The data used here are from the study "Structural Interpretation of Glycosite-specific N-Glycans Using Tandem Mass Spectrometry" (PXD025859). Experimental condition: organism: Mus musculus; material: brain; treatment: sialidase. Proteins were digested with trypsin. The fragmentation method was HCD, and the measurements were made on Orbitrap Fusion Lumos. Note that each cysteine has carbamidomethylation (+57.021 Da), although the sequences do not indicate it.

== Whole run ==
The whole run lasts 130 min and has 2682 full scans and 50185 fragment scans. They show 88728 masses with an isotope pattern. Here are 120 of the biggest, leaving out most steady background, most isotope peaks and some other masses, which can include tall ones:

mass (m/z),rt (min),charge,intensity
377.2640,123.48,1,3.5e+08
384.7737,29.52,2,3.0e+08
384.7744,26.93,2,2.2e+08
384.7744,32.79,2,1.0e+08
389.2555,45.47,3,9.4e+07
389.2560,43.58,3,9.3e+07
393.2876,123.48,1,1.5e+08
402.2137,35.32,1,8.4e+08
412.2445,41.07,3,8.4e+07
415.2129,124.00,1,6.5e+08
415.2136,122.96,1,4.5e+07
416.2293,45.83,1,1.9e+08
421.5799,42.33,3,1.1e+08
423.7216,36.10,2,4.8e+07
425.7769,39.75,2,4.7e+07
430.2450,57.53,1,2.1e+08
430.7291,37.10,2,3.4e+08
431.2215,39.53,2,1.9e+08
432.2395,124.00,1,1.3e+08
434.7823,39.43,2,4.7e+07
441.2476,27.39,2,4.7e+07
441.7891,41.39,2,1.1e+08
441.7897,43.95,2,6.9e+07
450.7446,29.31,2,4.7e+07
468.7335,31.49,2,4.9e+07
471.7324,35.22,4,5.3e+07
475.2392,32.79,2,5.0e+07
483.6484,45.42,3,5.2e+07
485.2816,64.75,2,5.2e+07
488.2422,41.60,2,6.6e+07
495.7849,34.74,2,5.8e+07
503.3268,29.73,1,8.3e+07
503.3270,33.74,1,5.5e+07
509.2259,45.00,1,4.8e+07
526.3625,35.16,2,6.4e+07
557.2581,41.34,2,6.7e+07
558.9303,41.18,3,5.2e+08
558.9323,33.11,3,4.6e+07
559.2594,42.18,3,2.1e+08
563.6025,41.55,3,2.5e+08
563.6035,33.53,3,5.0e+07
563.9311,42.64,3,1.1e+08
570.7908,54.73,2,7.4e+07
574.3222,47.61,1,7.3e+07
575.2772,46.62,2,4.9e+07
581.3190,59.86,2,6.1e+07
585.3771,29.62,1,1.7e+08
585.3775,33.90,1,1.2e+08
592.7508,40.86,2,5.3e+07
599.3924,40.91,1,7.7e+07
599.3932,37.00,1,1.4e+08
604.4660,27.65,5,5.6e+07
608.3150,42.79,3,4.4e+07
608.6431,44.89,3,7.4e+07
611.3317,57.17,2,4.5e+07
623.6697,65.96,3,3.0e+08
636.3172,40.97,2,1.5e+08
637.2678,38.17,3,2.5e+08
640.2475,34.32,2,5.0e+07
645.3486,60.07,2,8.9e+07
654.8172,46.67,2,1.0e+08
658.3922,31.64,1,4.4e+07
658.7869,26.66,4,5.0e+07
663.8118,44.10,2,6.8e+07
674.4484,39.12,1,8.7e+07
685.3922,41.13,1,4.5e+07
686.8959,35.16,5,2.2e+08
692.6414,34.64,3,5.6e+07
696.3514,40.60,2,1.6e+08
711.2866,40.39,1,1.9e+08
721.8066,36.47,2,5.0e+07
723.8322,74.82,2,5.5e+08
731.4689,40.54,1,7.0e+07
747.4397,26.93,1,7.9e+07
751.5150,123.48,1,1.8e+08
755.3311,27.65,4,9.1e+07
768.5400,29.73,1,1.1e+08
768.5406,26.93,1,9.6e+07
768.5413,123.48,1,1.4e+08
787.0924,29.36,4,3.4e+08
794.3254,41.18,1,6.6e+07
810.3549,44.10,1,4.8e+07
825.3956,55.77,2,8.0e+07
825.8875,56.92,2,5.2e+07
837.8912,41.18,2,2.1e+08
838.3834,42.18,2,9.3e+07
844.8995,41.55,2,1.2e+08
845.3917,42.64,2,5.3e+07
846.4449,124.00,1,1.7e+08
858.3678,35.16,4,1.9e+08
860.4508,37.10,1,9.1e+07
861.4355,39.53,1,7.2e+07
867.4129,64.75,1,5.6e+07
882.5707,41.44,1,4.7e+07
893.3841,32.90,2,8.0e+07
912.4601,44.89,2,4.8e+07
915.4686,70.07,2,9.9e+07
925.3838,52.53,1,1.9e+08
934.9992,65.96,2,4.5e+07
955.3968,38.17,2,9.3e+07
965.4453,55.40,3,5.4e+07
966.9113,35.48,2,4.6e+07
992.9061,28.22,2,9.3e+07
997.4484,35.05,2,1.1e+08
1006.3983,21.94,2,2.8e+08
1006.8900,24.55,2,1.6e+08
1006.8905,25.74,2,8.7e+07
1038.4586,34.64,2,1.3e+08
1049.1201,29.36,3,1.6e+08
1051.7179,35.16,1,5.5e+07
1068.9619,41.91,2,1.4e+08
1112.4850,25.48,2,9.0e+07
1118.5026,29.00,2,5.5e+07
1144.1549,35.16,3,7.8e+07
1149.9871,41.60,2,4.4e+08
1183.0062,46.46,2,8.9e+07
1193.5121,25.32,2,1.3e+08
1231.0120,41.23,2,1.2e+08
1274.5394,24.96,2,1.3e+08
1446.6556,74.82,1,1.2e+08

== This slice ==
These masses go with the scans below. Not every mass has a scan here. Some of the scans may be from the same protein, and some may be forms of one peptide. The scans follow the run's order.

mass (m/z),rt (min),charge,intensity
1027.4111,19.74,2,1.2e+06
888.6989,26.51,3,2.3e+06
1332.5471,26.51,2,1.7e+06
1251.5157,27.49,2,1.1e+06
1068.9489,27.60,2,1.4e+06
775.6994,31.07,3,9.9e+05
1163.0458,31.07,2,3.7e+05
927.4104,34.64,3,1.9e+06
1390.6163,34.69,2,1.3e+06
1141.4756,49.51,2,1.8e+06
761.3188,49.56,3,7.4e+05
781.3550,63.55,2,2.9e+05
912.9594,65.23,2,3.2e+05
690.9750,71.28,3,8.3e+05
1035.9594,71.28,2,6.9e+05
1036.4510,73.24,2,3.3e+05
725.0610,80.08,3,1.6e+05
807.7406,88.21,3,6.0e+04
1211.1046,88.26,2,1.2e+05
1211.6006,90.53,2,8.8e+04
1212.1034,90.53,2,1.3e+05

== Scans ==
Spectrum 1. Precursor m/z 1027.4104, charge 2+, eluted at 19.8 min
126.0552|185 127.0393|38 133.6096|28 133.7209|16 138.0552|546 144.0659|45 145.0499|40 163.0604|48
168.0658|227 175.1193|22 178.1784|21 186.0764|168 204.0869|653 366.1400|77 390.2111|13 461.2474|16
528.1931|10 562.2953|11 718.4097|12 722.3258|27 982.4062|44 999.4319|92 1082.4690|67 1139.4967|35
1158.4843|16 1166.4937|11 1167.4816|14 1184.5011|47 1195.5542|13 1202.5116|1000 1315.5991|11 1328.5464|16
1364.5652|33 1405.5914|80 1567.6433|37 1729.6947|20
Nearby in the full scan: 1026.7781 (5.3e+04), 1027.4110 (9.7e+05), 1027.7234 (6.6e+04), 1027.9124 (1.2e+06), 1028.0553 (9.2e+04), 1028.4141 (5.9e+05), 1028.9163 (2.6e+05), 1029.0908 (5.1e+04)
Rank 1: YN[Glycan:HexNAc2Hex4]CTATNR
Estimated confidence: fairly confident, 90%
Also possible: none
Source protein: Neural cell adhesion molecule 2 (Ncam2, O35136)
Marked peaks:
138.0552: oxonium HexNAc fragment
144.0659: oxonium HexNAc fragment
168.0658: oxonium HexNAc-2H2O
175.1193: y(1)
186.0764: oxonium HexNAc-H2O
204.0869: oxonium HexNAc
366.1400: oxonium HexHexNAc
390.2111: y(3)
461.2474: y(4)
528.1931: oxonium Hex2HexNAc
562.2953: y(5)
722.3258: y(6)
999.4319: Y0
1202.5116: Y1
1405.5914: Y2
1567.6433: Y3
1729.6947: Y4

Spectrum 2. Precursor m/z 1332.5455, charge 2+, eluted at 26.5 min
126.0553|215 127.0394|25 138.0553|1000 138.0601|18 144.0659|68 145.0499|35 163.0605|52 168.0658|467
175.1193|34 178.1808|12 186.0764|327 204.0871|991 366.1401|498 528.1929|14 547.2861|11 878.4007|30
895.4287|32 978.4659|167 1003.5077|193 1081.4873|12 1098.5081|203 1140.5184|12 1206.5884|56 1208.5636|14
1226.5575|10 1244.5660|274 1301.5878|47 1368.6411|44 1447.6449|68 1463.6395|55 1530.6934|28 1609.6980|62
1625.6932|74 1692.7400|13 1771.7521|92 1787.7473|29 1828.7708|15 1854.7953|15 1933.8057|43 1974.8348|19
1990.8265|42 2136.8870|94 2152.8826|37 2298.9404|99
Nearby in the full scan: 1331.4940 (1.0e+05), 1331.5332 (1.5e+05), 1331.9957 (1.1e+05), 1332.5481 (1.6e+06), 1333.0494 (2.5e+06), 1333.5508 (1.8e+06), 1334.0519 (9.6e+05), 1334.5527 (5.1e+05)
Rank 1: SFN[Glycan:HexNAc4Hex5Fuc1]ATAER
Estimated confidence: fairly confident, 90%
Also possible: none
Source protein: Neural cell adhesion molecule 2 (Ncam2, O35136)
Marked peaks:
138.0553: oxonium HexNAc fragment
144.0659: oxonium HexNAc fragment
168.0658: oxonium HexNAc-2H2O
175.1193: y(1)
186.0764: oxonium HexNAc-H2O
204.0871: oxonium HexNAc
366.1401: oxonium HexHexNAc
528.1929: oxonium Hex2HexNAc
547.2861: y(5)
895.4287: Y0
1098.5081: Y1
1244.5660: Y1+Fuc
1301.5878: Y2
1447.6449: Y2+Fuc
1463.6395: Y3
1625.6932: Y4
1787.7473: Y5

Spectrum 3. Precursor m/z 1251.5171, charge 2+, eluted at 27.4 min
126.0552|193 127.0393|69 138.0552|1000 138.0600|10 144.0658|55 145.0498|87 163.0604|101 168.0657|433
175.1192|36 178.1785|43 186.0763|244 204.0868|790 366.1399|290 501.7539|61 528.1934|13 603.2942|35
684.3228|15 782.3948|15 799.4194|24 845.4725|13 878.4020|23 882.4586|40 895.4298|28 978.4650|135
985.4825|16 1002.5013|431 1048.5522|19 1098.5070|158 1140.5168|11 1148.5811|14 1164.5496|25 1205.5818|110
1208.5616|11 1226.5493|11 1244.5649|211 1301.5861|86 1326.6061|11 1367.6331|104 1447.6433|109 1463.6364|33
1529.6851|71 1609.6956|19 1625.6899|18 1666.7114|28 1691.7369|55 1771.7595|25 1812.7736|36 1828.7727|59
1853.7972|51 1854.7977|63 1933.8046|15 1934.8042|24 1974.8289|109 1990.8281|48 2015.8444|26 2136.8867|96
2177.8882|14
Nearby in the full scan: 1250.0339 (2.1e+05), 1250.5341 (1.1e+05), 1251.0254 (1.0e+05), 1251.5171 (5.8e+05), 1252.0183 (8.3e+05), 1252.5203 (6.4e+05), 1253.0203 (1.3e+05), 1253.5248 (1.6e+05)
Rank 1: none found

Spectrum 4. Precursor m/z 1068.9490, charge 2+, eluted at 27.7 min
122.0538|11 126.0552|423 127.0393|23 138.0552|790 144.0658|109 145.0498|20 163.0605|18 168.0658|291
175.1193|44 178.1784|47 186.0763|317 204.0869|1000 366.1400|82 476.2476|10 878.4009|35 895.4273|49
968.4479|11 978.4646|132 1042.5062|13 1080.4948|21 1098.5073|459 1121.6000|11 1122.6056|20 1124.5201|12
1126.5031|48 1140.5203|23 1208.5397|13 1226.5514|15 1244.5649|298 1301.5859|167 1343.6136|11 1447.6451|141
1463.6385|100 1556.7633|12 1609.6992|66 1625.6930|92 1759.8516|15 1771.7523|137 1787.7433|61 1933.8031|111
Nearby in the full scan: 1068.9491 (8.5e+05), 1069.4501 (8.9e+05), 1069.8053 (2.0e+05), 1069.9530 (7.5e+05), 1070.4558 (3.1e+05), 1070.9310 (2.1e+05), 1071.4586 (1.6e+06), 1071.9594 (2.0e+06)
Rank 1: SFN[Glycan:HexNAc3Hex3Fuc1]ATAER
Estimated confidence: fairly confident, 90%
Also possible: none
Source protein: Neural cell adhesion molecule 2 (Ncam2, O35136)
Marked peaks:
138.0552: oxonium HexNAc fragment
144.0658: oxonium HexNAc fragment
168.0658: oxonium HexNAc-2H2O
175.1193: y(1)
186.0763: oxonium HexNAc-H2O
204.0869: oxonium HexNAc
366.1400: oxonium HexHexNAc
476.2476: y(4)
895.4273: Y0
1098.5073: Y1
1244.5649: Y1+Fuc
1301.5859: Y2
1447.6451: Y2+Fuc
1463.6385: Y3
1625.6930: Y4
1787.7433: Y5

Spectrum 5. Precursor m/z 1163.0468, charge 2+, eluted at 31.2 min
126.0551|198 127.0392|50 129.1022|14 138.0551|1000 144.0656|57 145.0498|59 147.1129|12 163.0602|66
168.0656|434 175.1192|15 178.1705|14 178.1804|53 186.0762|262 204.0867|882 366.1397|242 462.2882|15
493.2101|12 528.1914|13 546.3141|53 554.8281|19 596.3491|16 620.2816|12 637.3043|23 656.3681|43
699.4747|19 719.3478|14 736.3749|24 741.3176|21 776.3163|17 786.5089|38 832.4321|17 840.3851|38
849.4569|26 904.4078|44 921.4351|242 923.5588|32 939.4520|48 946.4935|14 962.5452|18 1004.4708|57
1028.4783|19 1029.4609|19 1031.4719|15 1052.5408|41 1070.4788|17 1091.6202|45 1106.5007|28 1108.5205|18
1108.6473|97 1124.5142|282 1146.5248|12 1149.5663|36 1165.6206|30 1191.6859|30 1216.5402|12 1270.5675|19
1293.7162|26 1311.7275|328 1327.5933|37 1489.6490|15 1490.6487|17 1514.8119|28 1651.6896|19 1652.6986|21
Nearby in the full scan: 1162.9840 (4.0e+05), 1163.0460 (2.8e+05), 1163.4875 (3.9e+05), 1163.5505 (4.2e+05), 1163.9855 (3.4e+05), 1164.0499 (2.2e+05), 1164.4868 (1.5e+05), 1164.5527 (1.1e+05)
Rank 1: AN[Glycan:HexNAc2Hex5]HSGAVVLLK
Estimated confidence: fairly confident, 90%
Also possible: none
Source protein: Integrin alpha-6 (Itga6, Q61739)
Marked peaks:
129.1022: y(1)-H2O
138.0551: oxonium HexNAc fragment
144.0656: oxonium HexNAc fragment
147.1129: y(1)
168.0656: oxonium HexNAc-2H2O
186.0762: oxonium HexNAc-H2O
204.0867: oxonium HexNAc
366.1397: oxonium HexHexNAc
462.2882: y(9)++
528.1914: oxonium Hex2HexNAc
554.8281: Y0++
620.2816: b(7)-NH3
637.3043: b(7)
656.3681: Y1++
699.4747: y(7)
719.3478: b(8)-NH3
736.3749: b(8)
786.5089: y(8)
832.4321: b(9)-NH3
849.4569: b(9)
923.5588: y(9)
962.5452: b(10)
1108.6473: Y0
1311.7275: Y1
1514.8119: Y2

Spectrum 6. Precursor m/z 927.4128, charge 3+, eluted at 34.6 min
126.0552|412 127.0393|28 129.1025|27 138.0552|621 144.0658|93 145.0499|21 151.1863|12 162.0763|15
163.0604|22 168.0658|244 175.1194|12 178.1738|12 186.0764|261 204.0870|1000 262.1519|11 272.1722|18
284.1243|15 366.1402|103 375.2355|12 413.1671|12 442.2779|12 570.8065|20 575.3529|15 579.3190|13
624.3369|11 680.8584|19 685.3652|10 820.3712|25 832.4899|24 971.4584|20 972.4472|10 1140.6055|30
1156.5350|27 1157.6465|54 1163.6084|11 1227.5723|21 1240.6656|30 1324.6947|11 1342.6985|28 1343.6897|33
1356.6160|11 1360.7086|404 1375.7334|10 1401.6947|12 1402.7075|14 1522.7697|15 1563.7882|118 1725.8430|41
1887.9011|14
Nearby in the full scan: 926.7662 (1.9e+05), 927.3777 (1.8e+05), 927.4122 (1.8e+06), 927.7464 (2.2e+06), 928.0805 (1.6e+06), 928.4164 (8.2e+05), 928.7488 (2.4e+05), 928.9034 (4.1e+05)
Rank 1: NPN[Glycan:HexNAc4Hex5]GTVTVISR
Estimated confidence: fairly confident, 90%
Also possible: none
Source protein: Nectin-1 (Nectin1, Q9JKF6)
Marked peaks:
138.0552: oxonium HexNAc fragment
144.0658: oxonium HexNAc fragment
168.0658: oxonium HexNAc-2H2O
175.1194: y(1)
186.0764: oxonium HexNAc-H2O
204.0870: oxonium HexNAc
262.1519: y(2)
366.1402: oxonium HexHexNAc
375.2355: y(3)
575.3529: y(5)
579.3190: Y0++
680.8584: Y1++
832.4899: y(8)
1360.7086: Y1
1563.7882: Y2
1725.8430: Y3
1887.9011: Y4

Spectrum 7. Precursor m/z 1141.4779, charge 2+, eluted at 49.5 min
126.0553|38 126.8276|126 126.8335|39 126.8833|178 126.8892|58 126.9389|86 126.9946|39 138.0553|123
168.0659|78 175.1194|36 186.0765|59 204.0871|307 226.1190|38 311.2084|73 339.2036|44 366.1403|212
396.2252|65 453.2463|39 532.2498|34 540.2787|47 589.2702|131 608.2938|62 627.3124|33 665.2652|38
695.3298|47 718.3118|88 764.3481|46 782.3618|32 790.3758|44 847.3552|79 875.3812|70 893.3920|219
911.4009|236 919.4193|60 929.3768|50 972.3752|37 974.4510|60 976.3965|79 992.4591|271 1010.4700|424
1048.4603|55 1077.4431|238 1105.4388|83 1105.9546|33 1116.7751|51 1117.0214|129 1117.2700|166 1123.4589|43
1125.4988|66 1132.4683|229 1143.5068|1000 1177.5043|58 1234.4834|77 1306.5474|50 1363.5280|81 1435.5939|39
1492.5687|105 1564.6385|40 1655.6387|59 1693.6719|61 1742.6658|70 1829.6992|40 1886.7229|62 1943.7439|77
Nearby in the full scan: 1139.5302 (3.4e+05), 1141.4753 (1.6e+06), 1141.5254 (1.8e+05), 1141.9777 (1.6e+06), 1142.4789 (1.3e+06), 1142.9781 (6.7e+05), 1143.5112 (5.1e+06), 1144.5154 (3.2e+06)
Rank 1: AGPLGGSSYEEEEEEEGGGGGER
Estimated confidence: confident, 99%
Also possible: none
Source protein: Nectin-1 (Nectin1, Q9JKF6)
Marked peaks:
175.1194: y(1)
226.1190: b(3)
311.2084: a(4)
339.2036: b(4)
396.2252: b(5)
453.2463: b(6)
532.2498: y(6)
540.2787: b(7)
589.2702: y(7)
627.3124: b(8)
718.3118: y(8)
790.3758: b(9)
847.3552: y(9)
919.4193: b(10)
972.3752: y(19)++
976.3965: y(10)
1048.4603: b(11)
1077.4431: y(21)++
1105.4388: y(11)
1105.9546: y(22)++
1132.4683: precursor-H2O++
1177.5043: b(12)
1234.4834: y(12)
1306.5474: b(13)
1363.5280: y(13)
1435.5939: b(14)
1492.5687: y(14)
1564.6385: b(15)
1655.6387: y(15)
1693.6719: b(16)
1742.6658: y(16)
1829.6992: y(17)
1886.7229: y(18)
1943.7439: y(19)

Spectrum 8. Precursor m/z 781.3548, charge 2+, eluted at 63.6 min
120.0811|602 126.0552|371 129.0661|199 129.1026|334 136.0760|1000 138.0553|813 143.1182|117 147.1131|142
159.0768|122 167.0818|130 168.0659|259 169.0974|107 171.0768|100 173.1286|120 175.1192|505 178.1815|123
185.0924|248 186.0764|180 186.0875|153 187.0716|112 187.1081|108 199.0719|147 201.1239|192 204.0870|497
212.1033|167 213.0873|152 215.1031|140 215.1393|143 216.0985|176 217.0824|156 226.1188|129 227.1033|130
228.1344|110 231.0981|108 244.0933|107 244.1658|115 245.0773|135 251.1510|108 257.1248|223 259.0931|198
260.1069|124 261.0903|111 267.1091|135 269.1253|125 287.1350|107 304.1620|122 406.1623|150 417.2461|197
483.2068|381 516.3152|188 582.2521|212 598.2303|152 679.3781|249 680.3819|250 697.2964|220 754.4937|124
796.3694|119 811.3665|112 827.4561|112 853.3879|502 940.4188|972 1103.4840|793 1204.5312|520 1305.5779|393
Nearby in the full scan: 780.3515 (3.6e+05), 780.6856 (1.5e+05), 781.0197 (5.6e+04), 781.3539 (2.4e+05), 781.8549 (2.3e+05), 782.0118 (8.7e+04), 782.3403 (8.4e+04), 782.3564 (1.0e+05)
Rank 1: none found

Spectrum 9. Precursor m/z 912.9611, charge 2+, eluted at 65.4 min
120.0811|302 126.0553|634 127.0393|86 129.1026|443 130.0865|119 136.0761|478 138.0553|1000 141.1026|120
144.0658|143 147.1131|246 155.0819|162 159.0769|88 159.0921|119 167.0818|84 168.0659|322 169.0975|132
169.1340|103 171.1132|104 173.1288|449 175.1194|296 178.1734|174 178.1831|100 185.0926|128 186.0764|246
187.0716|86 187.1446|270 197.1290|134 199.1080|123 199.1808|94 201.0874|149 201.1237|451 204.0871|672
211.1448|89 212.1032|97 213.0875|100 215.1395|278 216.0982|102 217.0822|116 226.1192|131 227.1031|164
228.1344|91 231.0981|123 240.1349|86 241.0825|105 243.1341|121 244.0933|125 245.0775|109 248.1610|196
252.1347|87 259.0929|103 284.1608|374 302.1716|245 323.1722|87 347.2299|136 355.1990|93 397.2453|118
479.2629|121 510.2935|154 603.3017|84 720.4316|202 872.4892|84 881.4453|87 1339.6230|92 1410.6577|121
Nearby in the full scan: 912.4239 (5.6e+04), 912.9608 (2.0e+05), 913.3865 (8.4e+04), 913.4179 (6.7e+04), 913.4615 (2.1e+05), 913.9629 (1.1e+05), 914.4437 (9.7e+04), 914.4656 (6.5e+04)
Rank 1: SITIAN[Deamidated]Q[Deamidated]TNCPLYVTK
Estimated confidence: tentative, 55%
Also possible: SITIAN[Deamidated]QTN[Deamidated]CPLYVTK, doubtful, 25%; SITIANQ[Deamidated]TN[Deamidated]CPLYVTK, doubtful, 20%
Source protein: Dihydropyrimidinase-related protein 2 (Dpysl2, O08553)
Marked peaks (best match):
129.1026: y(1)-H2O
130.0865: y(1)-NH3
136.0761: Y immonium
147.1131: y(1)
173.1288: a(2)
201.1237: b(2)
248.1610: y(2)
284.1608: b(3)-H2O
302.1716: b(3)
347.2299: y(3)
397.2453: b(4)-H2O
510.2935: y(4)
720.4316: y(6)
1339.6230: y(11)
1410.6577: y(12)

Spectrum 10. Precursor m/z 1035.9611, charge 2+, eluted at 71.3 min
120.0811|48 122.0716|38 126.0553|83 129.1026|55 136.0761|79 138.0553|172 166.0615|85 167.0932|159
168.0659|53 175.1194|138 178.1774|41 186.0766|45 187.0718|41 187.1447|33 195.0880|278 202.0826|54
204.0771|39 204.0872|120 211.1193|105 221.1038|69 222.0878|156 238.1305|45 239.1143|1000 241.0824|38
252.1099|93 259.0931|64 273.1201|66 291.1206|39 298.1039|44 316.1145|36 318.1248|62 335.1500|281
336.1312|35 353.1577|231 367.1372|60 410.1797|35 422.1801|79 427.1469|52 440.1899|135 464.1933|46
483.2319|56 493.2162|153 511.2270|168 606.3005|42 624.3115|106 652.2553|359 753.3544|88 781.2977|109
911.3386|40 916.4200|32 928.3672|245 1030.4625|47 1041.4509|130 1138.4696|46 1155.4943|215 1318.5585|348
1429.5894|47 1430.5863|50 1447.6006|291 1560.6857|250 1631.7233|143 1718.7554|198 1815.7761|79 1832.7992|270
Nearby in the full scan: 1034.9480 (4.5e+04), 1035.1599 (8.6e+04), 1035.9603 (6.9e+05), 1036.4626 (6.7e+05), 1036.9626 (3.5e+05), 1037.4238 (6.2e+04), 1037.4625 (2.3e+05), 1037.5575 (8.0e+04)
Rank 1: THNSALEYNIFEGMECR
Estimated confidence: confident, 99%
Also possible: none
Source protein: Dihydropyrimidinase-related protein 2 (Dpysl2, O08553)
Marked peaks:
120.0811: F immonium
136.0761: Y immonium
175.1194: y(1)
187.0718: EG internal
202.0826: NS internal
211.1193: a(2)
221.1038: b(2)-H2O
239.1143: b(2)
252.1099: HN internal
273.1201: NSA internal
318.1248: y(2)-NH3
335.1500: y(2)
336.1312: b(3)-NH3
353.1577: b(3)
410.1797: HNSA internal
422.1801: b(4)-H2O
440.1899: b(4)
464.1933: y(3)
483.2319: a(5)
493.2162: b(5)-H2O
511.2270: b(5)
606.3005: b(6)-H2O
624.3115: b(6)
652.2553: y(5)
753.3544: b(7)
781.2977: y(6)
911.3386: y(7)-NH3
916.4200: b(8)
928.3672: y(7)
1030.4625: b(9)
1041.4509: y(8)
1138.4696: y(9)-NH3
1155.4943: y(9)
1318.5585: y(10)
1429.5894: y(11)-H2O
1430.5863: y(11)-NH3
1447.6006: y(11)
1560.6857: y(12)
1631.7233: y(13)
1718.7554: y(14)
1815.7761: y(15)-NH3
1832.7992: y(15)

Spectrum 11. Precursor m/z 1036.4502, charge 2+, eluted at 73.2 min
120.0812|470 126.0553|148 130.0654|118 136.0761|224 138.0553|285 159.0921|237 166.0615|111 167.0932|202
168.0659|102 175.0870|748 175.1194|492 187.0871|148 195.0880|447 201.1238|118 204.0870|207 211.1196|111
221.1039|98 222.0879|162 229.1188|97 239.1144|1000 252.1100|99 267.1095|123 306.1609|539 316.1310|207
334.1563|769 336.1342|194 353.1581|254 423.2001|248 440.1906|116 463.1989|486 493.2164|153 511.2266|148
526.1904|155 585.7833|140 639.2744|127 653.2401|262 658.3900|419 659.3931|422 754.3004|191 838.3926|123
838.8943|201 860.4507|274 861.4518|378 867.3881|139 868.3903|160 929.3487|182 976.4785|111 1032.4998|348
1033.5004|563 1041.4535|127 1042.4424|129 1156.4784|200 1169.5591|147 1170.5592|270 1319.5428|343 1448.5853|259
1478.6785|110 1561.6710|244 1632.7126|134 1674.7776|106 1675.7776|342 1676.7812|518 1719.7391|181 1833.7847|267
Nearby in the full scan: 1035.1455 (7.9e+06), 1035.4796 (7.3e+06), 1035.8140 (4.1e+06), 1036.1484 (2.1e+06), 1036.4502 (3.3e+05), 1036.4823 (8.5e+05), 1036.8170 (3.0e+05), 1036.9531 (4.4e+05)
Compared with scan 10, this peptide measures about 0.98 Da heavier. Shared peaks include that scan's b(2), b(3), b(4), b(5), y(1) and y(8). Shifted by that mass: scan 10's y(9) to 1156.4784, y(10) to 1319.5428, y(11) to 1448.5853, y(12) to 1561.6710, y(13) to 1632.7126.
Rank 1: THNSALEYN[Deamidated]IFEGMECR
Estimated confidence: tentative, 50%
Also possible: none
Source protein: Dihydropyrimidinase-related protein 2 (Dpysl2, O08553), if the peptide is right
Marked peaks:
120.0812: F immonium
136.0761: Y immonium
175.1194: y(1)
211.1196: a(2)
221.1039: b(2)-H2O
239.1144: b(2)
336.1342: b(3)-NH3
353.1581: b(3)
440.1906: b(4)
493.2164: b(5)-H2O
511.2266: b(5)
1041.4535: y(8)
1156.4784: y(9)
1319.5428: y(10)
1448.5853: y(11)
1561.6710: y(12)
1632.7126: y(13)
1719.7391: y(14)
1833.7847: y(15)

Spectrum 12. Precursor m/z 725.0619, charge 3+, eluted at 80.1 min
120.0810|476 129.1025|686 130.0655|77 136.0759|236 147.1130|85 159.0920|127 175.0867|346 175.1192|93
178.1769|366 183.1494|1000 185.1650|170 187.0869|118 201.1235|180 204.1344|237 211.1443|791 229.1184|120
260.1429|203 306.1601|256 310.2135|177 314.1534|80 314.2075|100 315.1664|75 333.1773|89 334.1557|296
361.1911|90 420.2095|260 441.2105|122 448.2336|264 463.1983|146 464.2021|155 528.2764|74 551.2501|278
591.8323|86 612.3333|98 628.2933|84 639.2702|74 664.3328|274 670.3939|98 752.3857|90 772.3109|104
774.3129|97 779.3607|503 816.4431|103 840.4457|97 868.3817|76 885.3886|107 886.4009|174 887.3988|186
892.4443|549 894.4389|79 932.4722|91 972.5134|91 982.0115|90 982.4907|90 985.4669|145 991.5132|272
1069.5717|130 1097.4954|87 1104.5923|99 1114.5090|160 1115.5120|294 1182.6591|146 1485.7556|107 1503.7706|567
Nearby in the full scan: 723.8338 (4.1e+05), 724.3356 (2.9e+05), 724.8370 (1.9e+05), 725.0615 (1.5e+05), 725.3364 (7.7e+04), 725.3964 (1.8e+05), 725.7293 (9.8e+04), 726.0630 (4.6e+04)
Rank 1: MN[Deamidated]RKDFVVLPWGKPGNSVK
Estimated confidence: tentative, 55%
Also possible: MNR[Deamidated]KDFVVLPWGKPGNSVK, doubtful, 5%
Source protein: Zinc finger B-box domain-containing protein 1 (ZBBX, A8MT70, Homo sapiens), if the peptide is right
Marked peaks (best match):
120.0810: F immonium
129.1025: y(1)-H2O
147.1130: y(1)
159.0920: W immonium
591.8323: y(11)++
628.2933: b(5)-H2O
892.4443: b(7)
972.5134: y(9)
991.5132: b(8)
1069.5717: y(10)
1104.5923: b(9)
1182.6591: y(11)

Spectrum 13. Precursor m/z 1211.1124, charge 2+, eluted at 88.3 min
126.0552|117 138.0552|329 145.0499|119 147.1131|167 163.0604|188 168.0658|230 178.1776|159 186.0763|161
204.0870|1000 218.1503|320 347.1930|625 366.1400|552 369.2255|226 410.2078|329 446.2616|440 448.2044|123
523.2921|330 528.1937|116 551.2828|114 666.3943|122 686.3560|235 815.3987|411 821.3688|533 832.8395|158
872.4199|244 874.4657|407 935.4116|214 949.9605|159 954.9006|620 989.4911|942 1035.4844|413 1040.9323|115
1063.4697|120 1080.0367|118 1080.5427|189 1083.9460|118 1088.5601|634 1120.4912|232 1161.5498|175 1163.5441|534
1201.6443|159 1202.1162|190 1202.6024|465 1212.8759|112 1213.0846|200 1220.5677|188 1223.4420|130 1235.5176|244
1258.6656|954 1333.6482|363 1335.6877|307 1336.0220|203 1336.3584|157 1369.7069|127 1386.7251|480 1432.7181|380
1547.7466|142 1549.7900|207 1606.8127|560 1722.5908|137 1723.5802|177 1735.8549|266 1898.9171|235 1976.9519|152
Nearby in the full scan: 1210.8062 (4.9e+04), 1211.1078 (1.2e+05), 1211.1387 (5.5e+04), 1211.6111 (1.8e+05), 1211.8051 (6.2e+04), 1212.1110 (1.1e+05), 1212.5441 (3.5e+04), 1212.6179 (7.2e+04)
Rank 1: VYFIYEGYQGLVDGGSNIVEAK
Estimated confidence: confident, 99%
Also possible: none
Source protein: ATP-dependent 6-phosphofructokinase, platelet type (Pfkp, Q9WUA3)
Marked peaks:
147.1131: y(1)
218.1503: y(2)
347.1930: y(3)
410.2078: b(3)
446.2616: y(4)
523.2921: b(4)
686.3560: b(5)
815.3987: b(6)
872.4199: b(7)
874.4657: y(9)
949.9605: y(18)++
989.4911: y(10)
1035.4844: b(8)
1080.0367: y(20)++
1080.5427: y(20)++ iso1
1088.5601: y(11)
1163.5441: b(9)
1201.6443: y(12)
1220.5677: b(10)
1258.6656: y(13)
1333.6482: b(11)
1369.7069: y(14)-NH3
1386.7251: y(14)
1432.7181: b(12)
1547.7466: b(13)
1549.7900: y(15)
1606.8127: y(16)
1735.8549: y(17)
1898.9171: y(18)

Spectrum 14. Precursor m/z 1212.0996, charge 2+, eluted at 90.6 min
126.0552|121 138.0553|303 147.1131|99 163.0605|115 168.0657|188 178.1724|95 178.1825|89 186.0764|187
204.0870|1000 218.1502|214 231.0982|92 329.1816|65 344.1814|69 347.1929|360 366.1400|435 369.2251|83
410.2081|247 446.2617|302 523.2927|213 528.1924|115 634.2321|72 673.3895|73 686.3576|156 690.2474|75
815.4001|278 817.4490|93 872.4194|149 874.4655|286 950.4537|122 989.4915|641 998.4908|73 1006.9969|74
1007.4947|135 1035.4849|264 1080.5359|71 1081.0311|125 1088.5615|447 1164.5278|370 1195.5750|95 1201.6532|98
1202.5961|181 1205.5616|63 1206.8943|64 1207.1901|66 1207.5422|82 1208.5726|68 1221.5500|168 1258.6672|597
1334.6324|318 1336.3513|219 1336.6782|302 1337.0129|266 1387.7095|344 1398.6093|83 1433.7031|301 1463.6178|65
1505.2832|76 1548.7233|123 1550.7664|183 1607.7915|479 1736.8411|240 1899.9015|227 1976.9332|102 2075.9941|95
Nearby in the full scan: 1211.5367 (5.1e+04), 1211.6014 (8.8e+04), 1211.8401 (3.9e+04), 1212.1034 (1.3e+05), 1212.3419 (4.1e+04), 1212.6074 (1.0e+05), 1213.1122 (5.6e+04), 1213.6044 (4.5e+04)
Rank 1: VYFIYEGYQ[Deamidated]GLVDGGSNIVEAK selected as M+1
Estimated confidence: fairly confident, 90%
Also possible: none
Source protein: ATP-dependent 6-phosphofructokinase, platelet type (Pfkp, Q9WUA3)
Marked peaks:
147.1131: y(1)
218.1502: y(2)
329.1816: y(3)-H2O
347.1929: y(3)
410.2081: b(3)
446.2617: y(4)
523.2927: b(4)
673.3895: y(6)
686.3576: b(5)
815.4001: b(6)
817.4490: y(8)
872.4194: b(7)
874.4655: y(9)
950.4537: y(18)++
989.4915: y(10)
998.4908: y(19)-NH3++
1006.9969: y(19)++
1007.4947: a(8)
1035.4849: b(8)
1080.5359: y(20)++
1081.0311: y(20)++ iso1
1088.5615: y(11)
1164.5278: b(9)
1201.6532: y(12)
1202.5961: precursor-H2O++
1221.5500: b(10)
1258.6672: y(13)
1334.6324: b(11)
1387.7095: y(14)
1433.7031: b(12)
1548.7233: b(13)
1550.7664: y(15)
1607.7915: y(16)
1736.8411: y(17)
1899.9015: y(18)
1976.9332: b(18)
2075.9941: b(19)

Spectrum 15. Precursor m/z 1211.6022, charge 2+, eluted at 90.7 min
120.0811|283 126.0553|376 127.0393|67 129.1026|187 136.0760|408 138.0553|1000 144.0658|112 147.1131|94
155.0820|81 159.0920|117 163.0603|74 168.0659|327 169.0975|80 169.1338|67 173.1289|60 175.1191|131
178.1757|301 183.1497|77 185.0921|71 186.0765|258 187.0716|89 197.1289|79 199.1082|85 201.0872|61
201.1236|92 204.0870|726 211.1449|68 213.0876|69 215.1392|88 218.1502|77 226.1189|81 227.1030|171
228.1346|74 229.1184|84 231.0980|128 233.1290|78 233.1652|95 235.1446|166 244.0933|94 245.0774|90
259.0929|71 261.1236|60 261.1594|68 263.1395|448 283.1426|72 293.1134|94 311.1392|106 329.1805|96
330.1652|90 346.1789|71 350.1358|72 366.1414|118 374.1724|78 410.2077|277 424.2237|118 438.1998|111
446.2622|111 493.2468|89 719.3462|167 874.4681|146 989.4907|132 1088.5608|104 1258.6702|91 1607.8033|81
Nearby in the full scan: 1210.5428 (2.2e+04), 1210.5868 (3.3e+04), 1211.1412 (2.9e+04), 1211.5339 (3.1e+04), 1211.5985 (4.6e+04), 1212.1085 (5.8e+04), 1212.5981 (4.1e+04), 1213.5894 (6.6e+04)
Against scan 13, this peptide measures about 0.98 Da heavier. Recurring here: scan 13's b(3), y(1), y(2), y(4), y(9), y(10), y(11) and y(13). Shifted by that mass: that scan's y(16) to 1607.8033.
Rank 1: VYFIYEGYQ[Deamidated]GLVDGGSNIVEAK
Estimated confidence: fairly confident, 85%
Also possible: none
Source protein: ATP-dependent 6-phosphofructokinase, platelet type (Pfkp, Q9WUA3)
Marked peaks:
120.0811: F immonium
129.1026: y(1)-H2O
136.0760: Y immonium
147.1131: y(1)
201.1236: y(2)-NH3
218.1502: y(2)
235.1446: a(2)
263.1395: b(2)
329.1805: y(3)-H2O
330.1652: y(3)-NH3
350.1358: YEG internal
410.2077: b(3)
424.2237: YFI internal
446.2622: y(4)
874.4681: y(9)
989.4907: y(10)
1088.5608: y(11)
1258.6702: y(13)
1607.8033: y(16)

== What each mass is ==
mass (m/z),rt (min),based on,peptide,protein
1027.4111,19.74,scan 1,YN[Glycan:HexNAc2Hex4]CTATNR,Ncam2
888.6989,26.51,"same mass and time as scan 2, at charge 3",SFN[Glycan:HexNAc4Hex5Fuc1]ATAER,Ncam2
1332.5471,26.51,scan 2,SFN[Glycan:HexNAc4Hex5Fuc1]ATAER,Ncam2
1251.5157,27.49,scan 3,unknown,-
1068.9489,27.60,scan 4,SFN[Glycan:HexNAc3Hex3Fuc1]ATAER,Ncam2
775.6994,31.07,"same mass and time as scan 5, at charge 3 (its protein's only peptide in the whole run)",AN[Glycan:HexNAc2Hex5]HSGAVVLLK,Itga6 (rests on one peptide)
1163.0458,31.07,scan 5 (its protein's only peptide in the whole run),AN[Glycan:HexNAc2Hex5]HSGAVVLLK,Itga6 (rests on one peptide)
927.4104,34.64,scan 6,NPN[Glycan:HexNAc4Hex5]GTVTVISR,Nectin1
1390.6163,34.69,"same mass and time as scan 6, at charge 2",NPN[Glycan:HexNAc4Hex5]GTVTVISR,Nectin1
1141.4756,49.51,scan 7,AGPLGGSSYEEEEEEEGGGGGER,Nectin1
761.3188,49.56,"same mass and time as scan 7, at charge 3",AGPLGGSSYEEEEEEEGGGGGER,Nectin1
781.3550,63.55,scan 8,unknown,-
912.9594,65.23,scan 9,SITIAN[Deamidated]Q[Deamidated]TNCPLYVTK (site uncertain),Dpysl2
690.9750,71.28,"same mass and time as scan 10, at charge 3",THNSALEYNIFEGMECR,Dpysl2
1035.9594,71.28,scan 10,THNSALEYNIFEGMECR,Dpysl2
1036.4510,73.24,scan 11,THNSALEYN[Deamidated]IFEGMECR (uncertain),"Dpysl2, if the peptide is right"
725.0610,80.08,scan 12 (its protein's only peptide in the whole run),MN[Deamidated]RKDFVVLPWGKPGNSVK (uncertain),"ZBBX, if the peptide is right (rests on one peptide)"
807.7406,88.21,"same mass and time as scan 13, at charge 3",VYFIYEGYQGLVDGGSNIVEAK,Pfkp
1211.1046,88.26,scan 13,VYFIYEGYQGLVDGGSNIVEAK,Pfkp
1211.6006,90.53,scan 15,VYFIYEGYQ[Deamidated]GLVDGGSNIVEAK,Pfkp
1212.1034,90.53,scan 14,VYFIYEGYQ[Deamidated]GLVDGGSNIVEAK selected as M+1,Pfkp

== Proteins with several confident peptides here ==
- Scans 1, 2 and 4: 2 peptides of Neural cell adhesion molecule 2 (Ncam2, O35136). These scans cover residues 217-224 and 473-480 of its 837 residues.
- Scans 6 and 7: 2 peptides of Nectin-1 (Nectin1, Q9JKF6). These scans cover residues 200-210 and 427-449 of its 515 residues.
- Scans 9 and 10: 2 peptides of Dihydropyrimidinase-related protein 2 (Dpysl2, O08553). These scans cover residues 239-254 and 424-440 of its 572 residues. Scan 11 may belong here too.